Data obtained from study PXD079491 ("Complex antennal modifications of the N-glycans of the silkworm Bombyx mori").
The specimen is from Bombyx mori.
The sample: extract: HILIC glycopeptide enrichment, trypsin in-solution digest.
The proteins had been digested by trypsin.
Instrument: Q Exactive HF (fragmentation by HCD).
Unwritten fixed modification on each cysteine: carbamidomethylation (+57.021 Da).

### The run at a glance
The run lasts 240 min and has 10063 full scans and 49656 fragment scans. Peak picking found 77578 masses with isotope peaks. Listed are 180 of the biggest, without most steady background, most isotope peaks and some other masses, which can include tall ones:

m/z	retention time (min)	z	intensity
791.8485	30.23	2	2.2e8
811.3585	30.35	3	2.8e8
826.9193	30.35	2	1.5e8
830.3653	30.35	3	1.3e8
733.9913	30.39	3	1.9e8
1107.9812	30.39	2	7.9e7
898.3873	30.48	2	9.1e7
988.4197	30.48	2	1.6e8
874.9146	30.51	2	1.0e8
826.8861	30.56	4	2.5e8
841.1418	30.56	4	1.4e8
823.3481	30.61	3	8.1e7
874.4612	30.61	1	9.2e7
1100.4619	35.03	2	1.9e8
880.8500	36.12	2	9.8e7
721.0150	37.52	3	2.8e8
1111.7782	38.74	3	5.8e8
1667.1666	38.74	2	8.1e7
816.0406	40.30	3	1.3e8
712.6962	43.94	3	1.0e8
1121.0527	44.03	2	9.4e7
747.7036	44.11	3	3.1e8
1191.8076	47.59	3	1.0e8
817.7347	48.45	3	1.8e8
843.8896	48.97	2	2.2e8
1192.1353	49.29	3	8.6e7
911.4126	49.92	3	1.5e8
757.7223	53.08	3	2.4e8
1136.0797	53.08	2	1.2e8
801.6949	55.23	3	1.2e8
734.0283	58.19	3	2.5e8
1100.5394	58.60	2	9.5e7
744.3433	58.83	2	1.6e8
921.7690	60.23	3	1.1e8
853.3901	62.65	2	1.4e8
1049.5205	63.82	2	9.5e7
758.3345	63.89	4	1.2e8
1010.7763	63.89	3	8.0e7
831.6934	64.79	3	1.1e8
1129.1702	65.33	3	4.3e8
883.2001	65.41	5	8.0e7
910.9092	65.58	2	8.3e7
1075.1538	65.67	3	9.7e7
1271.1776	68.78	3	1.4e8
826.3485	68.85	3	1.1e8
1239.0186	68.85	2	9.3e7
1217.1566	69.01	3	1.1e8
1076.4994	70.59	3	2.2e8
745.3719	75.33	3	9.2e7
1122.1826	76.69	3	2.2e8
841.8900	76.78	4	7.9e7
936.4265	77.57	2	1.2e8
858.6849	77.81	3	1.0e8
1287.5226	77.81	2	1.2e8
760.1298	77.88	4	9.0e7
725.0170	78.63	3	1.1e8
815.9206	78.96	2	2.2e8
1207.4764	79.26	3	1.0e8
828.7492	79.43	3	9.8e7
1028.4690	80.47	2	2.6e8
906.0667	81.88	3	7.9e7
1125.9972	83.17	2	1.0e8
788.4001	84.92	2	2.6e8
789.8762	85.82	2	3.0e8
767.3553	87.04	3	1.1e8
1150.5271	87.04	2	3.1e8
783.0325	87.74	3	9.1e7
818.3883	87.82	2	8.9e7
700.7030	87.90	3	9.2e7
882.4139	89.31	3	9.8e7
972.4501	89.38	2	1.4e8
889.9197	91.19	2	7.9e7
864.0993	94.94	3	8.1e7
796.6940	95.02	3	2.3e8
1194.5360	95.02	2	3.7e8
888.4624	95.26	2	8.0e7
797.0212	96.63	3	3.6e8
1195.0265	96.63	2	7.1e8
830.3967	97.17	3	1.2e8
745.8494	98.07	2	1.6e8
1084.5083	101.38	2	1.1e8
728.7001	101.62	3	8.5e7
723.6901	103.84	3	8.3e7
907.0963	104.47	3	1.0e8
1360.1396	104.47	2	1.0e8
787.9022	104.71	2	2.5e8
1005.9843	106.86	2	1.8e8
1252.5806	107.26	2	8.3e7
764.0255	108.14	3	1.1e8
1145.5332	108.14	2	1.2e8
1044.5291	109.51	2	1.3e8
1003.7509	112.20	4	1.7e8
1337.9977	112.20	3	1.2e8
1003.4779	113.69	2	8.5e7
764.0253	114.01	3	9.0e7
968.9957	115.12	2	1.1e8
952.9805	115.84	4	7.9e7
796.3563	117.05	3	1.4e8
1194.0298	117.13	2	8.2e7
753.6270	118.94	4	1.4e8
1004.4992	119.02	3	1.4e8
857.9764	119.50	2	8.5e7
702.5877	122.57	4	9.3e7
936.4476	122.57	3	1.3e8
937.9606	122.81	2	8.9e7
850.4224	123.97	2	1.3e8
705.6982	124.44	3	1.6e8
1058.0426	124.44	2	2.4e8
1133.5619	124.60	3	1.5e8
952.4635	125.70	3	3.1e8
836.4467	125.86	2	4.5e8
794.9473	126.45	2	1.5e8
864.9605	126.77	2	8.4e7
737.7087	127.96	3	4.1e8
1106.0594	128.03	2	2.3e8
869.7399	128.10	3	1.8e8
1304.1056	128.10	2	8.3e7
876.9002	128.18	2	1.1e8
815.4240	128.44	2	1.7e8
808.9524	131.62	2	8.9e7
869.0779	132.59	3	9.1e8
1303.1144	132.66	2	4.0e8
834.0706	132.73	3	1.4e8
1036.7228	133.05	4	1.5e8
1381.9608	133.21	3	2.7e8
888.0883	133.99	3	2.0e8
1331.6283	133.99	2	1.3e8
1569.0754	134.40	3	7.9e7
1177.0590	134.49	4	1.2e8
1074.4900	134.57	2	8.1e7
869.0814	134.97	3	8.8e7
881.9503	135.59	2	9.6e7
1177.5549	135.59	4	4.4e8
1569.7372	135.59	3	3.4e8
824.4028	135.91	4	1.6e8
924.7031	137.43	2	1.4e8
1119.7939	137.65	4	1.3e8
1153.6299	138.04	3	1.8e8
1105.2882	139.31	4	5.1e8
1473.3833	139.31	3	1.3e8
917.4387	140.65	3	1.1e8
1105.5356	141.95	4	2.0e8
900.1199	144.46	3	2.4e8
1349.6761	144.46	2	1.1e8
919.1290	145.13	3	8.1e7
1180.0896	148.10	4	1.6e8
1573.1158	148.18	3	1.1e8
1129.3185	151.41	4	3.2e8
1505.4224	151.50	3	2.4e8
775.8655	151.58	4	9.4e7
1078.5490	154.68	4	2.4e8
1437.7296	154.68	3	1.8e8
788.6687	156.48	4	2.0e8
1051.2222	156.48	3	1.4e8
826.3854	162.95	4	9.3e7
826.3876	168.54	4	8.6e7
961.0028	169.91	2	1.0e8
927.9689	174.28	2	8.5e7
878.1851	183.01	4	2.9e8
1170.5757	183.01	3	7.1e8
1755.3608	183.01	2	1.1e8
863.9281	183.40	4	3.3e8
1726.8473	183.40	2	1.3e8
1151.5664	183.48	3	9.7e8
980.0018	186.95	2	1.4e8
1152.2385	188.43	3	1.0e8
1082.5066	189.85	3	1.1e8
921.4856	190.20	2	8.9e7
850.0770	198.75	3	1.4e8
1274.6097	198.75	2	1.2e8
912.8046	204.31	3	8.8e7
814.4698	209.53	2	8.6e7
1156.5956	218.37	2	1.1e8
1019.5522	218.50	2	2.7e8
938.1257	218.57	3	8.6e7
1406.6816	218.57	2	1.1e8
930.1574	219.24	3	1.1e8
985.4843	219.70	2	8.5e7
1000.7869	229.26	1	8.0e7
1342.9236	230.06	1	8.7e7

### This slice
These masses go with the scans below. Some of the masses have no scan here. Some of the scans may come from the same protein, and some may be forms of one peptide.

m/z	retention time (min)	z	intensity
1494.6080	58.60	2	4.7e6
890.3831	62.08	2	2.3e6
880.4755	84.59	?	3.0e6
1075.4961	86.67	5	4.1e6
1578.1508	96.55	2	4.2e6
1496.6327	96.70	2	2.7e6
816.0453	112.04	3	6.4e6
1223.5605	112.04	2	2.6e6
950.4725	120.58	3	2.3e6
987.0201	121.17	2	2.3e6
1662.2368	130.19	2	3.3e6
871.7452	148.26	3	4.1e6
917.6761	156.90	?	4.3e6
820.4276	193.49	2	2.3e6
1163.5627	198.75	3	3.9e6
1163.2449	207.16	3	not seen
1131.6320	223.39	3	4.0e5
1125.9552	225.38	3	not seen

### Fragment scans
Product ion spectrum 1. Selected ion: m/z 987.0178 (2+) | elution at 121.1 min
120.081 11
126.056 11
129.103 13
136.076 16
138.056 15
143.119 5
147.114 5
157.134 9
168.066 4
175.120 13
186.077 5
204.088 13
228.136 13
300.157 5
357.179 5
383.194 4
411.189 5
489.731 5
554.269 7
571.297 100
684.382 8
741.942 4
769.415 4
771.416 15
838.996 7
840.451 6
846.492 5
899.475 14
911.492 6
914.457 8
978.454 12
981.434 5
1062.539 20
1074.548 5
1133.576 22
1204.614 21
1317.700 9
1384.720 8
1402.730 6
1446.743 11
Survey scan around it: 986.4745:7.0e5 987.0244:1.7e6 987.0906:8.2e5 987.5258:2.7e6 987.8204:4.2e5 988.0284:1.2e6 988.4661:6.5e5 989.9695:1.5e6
Plausible peptides:
1) VQEGIELAAYQSIPGNQR - 0.99
Source protein: Uncharacterized protein (101745456, A0A8R2LXZ3)
Peak annotations: {"136.076": "imm Y", "175.120": "y1", "228.136": "b2", "300.157": "int. EGI", "357.179": "b3", "554.269": "y5-NH3", "571.297": "y5", "684.382": "y6", "769.415": "b7", "771.416": "y7", "840.451": "b8", "899.475": "y8", "911.492": "b9", "1062.539": "y9", "1074.548": "b10", "1133.576": "y10", "1204.614": "y11", "1317.700": "y12", "1384.720": "b13-H2O", "1402.730": "b13", "1446.743": "y13"}

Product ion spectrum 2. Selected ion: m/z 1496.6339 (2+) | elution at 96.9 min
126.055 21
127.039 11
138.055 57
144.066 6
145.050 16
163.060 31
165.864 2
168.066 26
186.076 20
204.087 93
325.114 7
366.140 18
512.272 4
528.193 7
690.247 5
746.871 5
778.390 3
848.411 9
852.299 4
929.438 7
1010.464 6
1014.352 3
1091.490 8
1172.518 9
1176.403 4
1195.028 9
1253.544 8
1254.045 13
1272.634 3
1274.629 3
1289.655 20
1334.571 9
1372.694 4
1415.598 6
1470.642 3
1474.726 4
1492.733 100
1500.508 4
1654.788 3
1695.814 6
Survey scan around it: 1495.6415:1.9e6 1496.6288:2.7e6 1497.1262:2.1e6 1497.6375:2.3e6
Plausible peptides: unknown

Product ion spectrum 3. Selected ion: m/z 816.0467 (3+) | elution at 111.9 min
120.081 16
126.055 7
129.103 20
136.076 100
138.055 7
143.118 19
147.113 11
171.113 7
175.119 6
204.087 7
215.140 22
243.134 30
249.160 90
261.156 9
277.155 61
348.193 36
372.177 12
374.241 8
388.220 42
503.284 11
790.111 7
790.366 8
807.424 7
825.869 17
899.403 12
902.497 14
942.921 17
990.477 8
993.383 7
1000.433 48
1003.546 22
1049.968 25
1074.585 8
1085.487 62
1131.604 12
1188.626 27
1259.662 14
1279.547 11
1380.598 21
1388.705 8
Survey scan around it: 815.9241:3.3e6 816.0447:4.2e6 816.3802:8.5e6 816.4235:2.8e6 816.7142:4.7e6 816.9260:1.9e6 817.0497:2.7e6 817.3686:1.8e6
Plausible peptides:
1) YLAVDSFGNVTCESEEKEPGSK - 0.99
Source protein: Fascin (A0A8R2M300)
Peak annotations: {"120.081": "imm F", "129.103": "y1-H2O", "136.076": "imm Y", "143.118": "int. AV-CO", "147.113": "y1", "171.113": "int. AV", "249.160": "a2", "277.155": "b2", "348.193": "b3", "388.220": "y4", "825.869": "y15 2+", "899.403": "y16 2+", "942.921": "y17 2+", "990.477": "y9", "1000.433": "y18 2+", "1049.968": "y19 2+", "1085.487": "y20 2+", "1279.547": "y11", "1380.598": "y12"}
Likely interfering peptide: LEEAGGATSAQIELNK, 2+, precursor 815.92. Ions: b2 243.134, y2 261.156, b3 372.177, y3 374.241, y4 503.284, y8 902.497, y9 1003.546, y10 1074.585, y11 1131.604, y12 1188.626, y13 1259.662, y14 1388.705

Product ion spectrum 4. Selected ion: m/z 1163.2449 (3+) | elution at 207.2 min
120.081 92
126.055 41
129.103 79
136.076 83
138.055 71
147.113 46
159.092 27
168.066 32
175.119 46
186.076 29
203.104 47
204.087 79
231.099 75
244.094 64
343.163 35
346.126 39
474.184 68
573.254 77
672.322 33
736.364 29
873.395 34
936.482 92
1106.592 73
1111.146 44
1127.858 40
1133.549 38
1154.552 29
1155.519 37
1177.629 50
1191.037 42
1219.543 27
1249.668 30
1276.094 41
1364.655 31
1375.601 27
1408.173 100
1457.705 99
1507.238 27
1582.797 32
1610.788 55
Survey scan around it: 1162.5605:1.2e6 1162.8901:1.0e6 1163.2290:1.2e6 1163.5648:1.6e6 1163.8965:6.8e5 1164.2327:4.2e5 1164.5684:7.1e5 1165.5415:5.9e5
Plausible peptides:
1) FAHLSESLDEIHVDANVPWGEDTLFTLEFR - 0.20
2) M(ox)ALVNRASEITASTTESNLTSTCIPGAYGGRSR - 0.15
More than one peptide fits the precursor and some of the fragments.
Source protein: Fascin (A0A8R2M300), if the peptide is right
Peak annotations for the first candidate: {"120.081": "imm F", "159.092": "imm W", "175.119": "y1", "343.163": "b6 2+", "1457.705": "y25-H2O 2+", "1610.788": "y13"}

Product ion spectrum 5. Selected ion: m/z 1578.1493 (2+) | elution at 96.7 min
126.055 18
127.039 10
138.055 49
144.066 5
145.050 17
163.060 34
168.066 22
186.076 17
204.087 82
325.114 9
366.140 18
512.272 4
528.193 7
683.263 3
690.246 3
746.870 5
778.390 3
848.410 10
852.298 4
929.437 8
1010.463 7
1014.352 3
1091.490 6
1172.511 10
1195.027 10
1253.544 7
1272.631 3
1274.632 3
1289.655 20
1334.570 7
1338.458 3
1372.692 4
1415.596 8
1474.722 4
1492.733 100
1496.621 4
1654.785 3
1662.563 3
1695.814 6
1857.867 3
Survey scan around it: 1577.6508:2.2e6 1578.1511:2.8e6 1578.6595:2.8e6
Plausible peptides: unidentified

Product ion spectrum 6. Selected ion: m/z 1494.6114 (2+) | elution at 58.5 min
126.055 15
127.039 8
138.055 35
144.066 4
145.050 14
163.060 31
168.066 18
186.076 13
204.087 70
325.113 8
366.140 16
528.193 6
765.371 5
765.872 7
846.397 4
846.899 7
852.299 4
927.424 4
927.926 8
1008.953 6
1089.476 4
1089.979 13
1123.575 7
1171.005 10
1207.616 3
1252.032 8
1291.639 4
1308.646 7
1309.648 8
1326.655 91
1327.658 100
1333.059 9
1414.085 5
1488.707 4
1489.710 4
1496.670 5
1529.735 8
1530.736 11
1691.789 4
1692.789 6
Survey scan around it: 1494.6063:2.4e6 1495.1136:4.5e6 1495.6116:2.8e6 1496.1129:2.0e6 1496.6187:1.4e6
Plausible peptides: unassigned

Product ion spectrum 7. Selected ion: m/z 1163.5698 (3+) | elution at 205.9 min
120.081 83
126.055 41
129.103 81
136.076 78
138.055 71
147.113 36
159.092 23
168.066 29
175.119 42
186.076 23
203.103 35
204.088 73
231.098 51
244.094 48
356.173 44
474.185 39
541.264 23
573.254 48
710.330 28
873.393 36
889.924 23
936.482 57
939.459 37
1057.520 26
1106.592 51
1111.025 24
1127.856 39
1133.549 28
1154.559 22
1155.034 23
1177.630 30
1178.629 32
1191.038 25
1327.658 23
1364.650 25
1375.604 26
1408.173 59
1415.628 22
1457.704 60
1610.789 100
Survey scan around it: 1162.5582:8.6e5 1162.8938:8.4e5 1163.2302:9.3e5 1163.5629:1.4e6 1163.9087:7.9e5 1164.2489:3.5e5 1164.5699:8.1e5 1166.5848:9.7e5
Plausible peptides:
1) FAHLSESLDEIHVDANVPWGEDTLFTLEFR via the M+1 peak - 0.60
Source protein: Fascin (A0A8R2M300), if the peptide is right
Peak annotations: {"120.081": "imm F", "159.092": "imm W", "175.119": "y1", "356.173": "b3", "889.924": "b16 2+", "939.459": "b17 2+", "1327.658": "y11", "1457.704": "y25-H2O 2+", "1610.789": "y13"}

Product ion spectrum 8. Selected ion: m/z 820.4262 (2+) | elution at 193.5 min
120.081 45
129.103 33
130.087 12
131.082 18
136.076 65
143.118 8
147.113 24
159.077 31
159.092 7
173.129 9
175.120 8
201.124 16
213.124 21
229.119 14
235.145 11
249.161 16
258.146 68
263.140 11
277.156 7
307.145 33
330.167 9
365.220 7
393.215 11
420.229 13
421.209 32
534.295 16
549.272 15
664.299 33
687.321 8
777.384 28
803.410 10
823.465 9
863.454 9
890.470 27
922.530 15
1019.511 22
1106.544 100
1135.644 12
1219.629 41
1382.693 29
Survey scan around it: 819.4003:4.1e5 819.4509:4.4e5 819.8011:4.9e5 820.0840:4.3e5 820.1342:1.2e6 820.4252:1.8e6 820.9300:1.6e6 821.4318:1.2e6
Plausible peptides:
1) SAVYISELIDEICK - 0.99
Source protein: DUF3456 domain-containing protein (A0A8R2AGH3)
Peak annotations: {"129.103": "y1-H2O", "130.087": "y1-NH3", "131.082": "a2", "136.076": "imm Y", "147.113": "y1", "159.077": "b2", "173.129": "int. IS-CO", "201.124": "int. IS", "229.119": "int. ID", "235.145": "int. VY-CO", "249.161": "int. YI-CO", "258.146": "b3", "263.140": "int. VY", "277.156": "int. YI", "307.145": "y2", "330.167": "int. ISE", "393.215": "a4", "420.229": "y3", "421.209": "b4", "534.295": "b5", "549.272": "y4", "664.299": "y5", "777.384": "y6", "863.454": "b8", "890.470": "y7", "1019.511": "y8", "1106.544": "y9", "1219.629": "y10", "1382.693": "y11"}

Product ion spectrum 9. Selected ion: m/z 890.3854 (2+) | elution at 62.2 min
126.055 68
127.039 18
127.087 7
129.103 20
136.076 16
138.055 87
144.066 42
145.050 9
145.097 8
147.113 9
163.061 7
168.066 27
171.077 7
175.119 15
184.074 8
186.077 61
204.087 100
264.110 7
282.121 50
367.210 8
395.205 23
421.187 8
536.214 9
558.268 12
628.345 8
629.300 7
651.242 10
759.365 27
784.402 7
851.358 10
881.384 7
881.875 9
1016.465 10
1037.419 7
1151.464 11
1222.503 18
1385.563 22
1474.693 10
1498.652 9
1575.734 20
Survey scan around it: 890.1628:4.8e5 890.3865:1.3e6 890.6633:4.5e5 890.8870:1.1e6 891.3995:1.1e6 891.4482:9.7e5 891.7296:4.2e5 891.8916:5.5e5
Plausible peptides:
1) SGHLYANADSIDDNCK - 0.99
Source protein: Fascin (A0A8R2M300)
Peak annotations: {"129.103": "y1-H2O", "136.076": "imm Y", "147.113": "y1", "264.110": "b3-H2O", "282.121": "b3", "367.210": "a4", "395.205": "b4", "421.187": "y3", "536.214": "y4", "558.268": "b5", "629.300": "b6", "651.242": "y5", "851.358": "y7", "881.384": "parent-H2O 2+", "881.875": "parent-NH3 2+", "1037.419": "y9", "1151.464": "y10", "1222.503": "y11", "1385.563": "y12", "1498.652": "y13"}

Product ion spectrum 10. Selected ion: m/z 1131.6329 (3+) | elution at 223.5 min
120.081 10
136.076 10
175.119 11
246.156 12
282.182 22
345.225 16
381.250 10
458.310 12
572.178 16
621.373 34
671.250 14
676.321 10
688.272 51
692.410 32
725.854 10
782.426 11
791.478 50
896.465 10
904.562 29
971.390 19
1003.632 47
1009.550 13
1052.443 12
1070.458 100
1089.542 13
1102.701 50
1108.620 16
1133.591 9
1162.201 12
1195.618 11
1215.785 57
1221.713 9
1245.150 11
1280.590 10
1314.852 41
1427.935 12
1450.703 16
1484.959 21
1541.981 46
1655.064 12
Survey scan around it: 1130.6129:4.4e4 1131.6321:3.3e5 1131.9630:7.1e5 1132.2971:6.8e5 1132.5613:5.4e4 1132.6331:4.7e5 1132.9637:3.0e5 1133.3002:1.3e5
Plausible peptides:
1) QCGGADVPDAVPIAVGCALGGLVLVVLVAYLVAR - 0.99
Source protein: Lysosome-associated membrane glycoprotein 5 (A0A8R2QUK7)
Peak annotations: {"136.076": "imm Y", "175.119": "y1", "246.156": "y2", "282.182": "int. PIA", "345.225": "y3", "381.250": "int. AVPI", "458.310": "y4", "572.178": "b6-NH3", "621.373": "y5", "671.250": "b7-NH3", "688.272": "b7", "692.410": "y6", "791.478": "y7", "904.562": "y8", "971.390": "b10", "1003.632": "y9", "1052.443": "b11-H2O", "1070.458": "b11", "1102.701": "y10", "1162.201": "y23 2+", "1215.785": "y11", "1280.590": "b13", "1314.852": "y12", "1427.935": "y13", "1450.703": "b15", "1484.959": "y14", "1541.981": "y15", "1655.064": "y16"}

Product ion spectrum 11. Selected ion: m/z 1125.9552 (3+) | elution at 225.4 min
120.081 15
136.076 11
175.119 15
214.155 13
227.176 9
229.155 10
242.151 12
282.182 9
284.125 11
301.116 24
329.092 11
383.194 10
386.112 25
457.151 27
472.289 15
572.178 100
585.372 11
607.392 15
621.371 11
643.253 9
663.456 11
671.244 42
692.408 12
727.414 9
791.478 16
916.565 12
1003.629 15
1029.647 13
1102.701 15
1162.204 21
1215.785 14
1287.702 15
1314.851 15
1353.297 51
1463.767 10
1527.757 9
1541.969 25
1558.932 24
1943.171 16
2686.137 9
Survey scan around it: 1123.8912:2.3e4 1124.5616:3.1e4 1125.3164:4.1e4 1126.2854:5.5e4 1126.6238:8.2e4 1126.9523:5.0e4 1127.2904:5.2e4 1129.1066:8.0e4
Against scan 10, the neutral mass is about 17.03 Da lighter. Shared peaks include that scan's y6, y7, y9, y10, y11, y12, y15 and y23 2+. Moved by the same mass: scan 10's b7 to 671.244.
Plausible peptides:
1) (pyro)-QCGGADVPDAVPIAVGCALGGLVLVVLVAYLVAR - 0.90
Source protein: Lysosome-associated membrane glycoprotein 5 (A0A8R2QUK7)
Peak annotations: {"136.076": "imm Y", "175.119": "y1", "242.151": "int. ALG", "282.182": "int. PIA", "284.125": "int. PDA", "301.116": "int. GGAD", "329.092": "b3", "383.194": "int. ADVP", "386.112": "b4", "457.151": "b5", "572.178": "b6", "621.371": "y5", "643.253": "a7", "671.244": "b7", "692.408": "y6", "791.478": "y7", "1003.629": "y9", "1102.701": "y10", "1162.204": "y23 2+", "1215.785": "y11", "1314.851": "y12", "1353.297": "y27 2+", "1541.969": "y15", "1943.171": "y19"}

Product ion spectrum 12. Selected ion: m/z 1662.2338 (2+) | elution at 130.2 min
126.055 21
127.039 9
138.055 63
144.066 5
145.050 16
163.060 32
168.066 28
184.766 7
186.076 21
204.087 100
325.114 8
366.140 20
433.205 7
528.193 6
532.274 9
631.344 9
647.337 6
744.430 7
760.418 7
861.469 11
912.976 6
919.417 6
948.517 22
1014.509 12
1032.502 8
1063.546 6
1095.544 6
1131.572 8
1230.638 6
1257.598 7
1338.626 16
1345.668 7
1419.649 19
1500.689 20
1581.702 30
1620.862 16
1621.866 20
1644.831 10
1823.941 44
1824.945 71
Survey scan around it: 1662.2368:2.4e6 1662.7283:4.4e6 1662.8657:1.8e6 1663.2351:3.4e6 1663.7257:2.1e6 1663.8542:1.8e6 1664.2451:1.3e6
Plausible peptides:
1) GGLGFTN(HexNAc2Hex8)LTLNSAEVK - 0.90
Source protein: UDP-glucuronosyltransferase (UGT39B1, G9LPT8)
Peak annotations: {"138.055": "HexNAc fragment", "144.066": "HexNAc fragment", "168.066": "HexNAc-2H2O", "186.076": "HexNAc-H2O", "204.087": "HexNAc", "366.140": "HexHexNAc", "528.193": "Hex2HexNAc", "647.337": "y6", "760.418": "y7", "861.469": "y8", "1620.862": "Y0", "1621.866": "Y0 13C", "1823.941": "Y1", "1824.945": "Y1 13C"}

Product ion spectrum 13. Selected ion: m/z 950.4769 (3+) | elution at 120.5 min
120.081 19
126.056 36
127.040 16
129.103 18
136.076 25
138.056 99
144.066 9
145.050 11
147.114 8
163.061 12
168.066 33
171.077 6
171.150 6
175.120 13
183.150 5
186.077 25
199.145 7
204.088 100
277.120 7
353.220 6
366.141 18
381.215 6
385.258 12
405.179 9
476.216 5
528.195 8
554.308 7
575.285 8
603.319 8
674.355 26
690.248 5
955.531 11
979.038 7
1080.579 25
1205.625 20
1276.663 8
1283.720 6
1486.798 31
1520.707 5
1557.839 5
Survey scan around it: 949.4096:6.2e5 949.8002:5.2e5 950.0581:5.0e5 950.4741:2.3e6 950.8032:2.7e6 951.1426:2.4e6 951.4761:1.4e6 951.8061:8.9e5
Plausible peptides:
1) VVFEQAPIAPANYTAPIR with an N-glycan of about 892 Da, composition not settled - 0.90
Source protein: Transferrin-like domain-containing protein (A0A8R2AJ17)
Peak annotations: {"120.081": "imm F", "136.076": "imm Y", "138.056": "HexNAc fragment", "144.066": "HexNAc fragment", "168.066": "HexNAc-2H2O", "171.150": "a2", "175.120": "y1", "186.077": "HexNAc-H2O", "199.145": "b2", "204.088": "HexNAc", "277.120": "int. FE", "353.220": "int. APIA", "366.141": "HexHexNAc", "385.258": "y3", "405.179": "int. FEQ", "476.216": "int. FEQA", "528.195": "Hex2HexNAc", "603.319": "b5", "674.355": "b6", "955.531": "b9", "979.038": "Y0 2+", "1080.579": "Y1 2+", "1283.720": "y12"}

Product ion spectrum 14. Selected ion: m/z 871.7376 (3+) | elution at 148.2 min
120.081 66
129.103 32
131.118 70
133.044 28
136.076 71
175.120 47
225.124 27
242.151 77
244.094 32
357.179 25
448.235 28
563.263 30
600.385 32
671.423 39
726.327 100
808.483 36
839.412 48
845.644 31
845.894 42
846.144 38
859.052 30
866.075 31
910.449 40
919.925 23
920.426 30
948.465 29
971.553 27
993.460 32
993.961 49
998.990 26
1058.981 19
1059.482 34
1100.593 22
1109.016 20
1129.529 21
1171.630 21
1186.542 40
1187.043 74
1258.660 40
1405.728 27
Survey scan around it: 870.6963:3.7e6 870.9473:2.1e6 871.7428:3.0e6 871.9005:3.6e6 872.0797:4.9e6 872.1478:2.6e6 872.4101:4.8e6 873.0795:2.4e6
Plausible peptides:
1) LQDTCTSECLFSAEYHAGALALR - 0.99
Source protein: Fascin (A0A8R2M300)
Peak annotations: {"120.081": "imm F", "133.044": "imm C(cam)", "136.076": "imm Y", "175.120": "y1", "225.124": "b2-NH3", "242.151": "b2", "244.094": "int. QD", "357.179": "b3", "600.385": "y6", "671.423": "y7", "808.483": "y8", "866.075": "parent-NH3 3+", "971.553": "y9", "1100.593": "y10", "1171.630": "y11", "1186.542": "y21 2+", "1187.043": "y21 2+ 13C", "1258.660": "y12", "1405.728": "y13"}

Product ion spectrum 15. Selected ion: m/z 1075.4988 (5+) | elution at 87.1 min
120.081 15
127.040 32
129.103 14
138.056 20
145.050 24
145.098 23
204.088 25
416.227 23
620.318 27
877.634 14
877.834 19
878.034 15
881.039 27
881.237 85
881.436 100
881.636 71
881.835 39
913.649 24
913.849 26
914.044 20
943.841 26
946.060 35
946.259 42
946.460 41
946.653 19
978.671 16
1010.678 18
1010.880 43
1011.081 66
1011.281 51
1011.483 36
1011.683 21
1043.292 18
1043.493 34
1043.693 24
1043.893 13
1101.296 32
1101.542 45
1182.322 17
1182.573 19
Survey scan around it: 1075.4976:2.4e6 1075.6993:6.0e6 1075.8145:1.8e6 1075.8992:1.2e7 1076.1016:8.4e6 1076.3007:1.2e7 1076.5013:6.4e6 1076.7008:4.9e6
Plausible peptides: none found

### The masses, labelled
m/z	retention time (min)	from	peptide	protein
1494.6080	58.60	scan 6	unknown	-
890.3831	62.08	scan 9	SGHLYANADSIDDNCK	Fascin (A0A8R2M300)
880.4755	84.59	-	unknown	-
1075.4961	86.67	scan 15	unknown	-
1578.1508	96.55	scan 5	unknown	-
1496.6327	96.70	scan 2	unknown	-
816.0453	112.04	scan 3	YLAVDSFGNVTCESEEKEPGSK	Fascin (A0A8R2M300)
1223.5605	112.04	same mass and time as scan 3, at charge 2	YLAVDSFGNVTCESEEKEPGSK	Fascin (A0A8R2M300)
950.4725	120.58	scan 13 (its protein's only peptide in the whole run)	VVFEQAPIAPANYTAPIR with an N-glycan of about 892 Da, composition not settled	Transferrin-like domain-containing protein (A0A8R2AJ17) (rests on one peptide)
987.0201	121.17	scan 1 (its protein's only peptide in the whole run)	VQEGIELAAYQSIPGNQR	Uncharacterized protein (A0A8R2LXZ3) (rests on one peptide)
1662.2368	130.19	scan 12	GGLGFTN(HexNAc2Hex8)LTLNSAEVK	UGT39B1
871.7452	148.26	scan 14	LQDTCTSECLFSAEYHAGALALR	Fascin (A0A8R2M300)
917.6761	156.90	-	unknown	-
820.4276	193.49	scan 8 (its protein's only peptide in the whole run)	SAVYISELIDEICK	DUF3456 domain-containing protein (A0A8R2AGH3) (rests on one peptide)
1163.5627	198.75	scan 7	FAHLSESLDEIHVDANVPWGEDTLFTLEFR via the M+1 peak (uncertain)	Fascin (A0A8R2M300), if the peptide is right
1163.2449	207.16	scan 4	FAHLSESLDEIHVDANVPWGEDTLFTLEFR (only a guess)	Fascin (A0A8R2M300), if the peptide is right
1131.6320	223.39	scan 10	QCGGADVPDAVPIAVGCALGGLVLVVLVAYLVAR	Lysosome-associated membrane glycoprotein 5 (A0A8R2QUK7)
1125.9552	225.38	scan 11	(pyro)-QCGGADVPDAVPIAVGCALGGLVLVVLVAYLVAR	Lysosome-associated membrane glycoprotein 5 (A0A8R2QUK7)

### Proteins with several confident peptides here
- Scans 3, 9 and 14: 3 peptides of Fascin (A0A8R2M300). These scans cover residues 82-103, 219-241 and 378-393 of its 511 residues. Scans 4 and 7 may belong here too.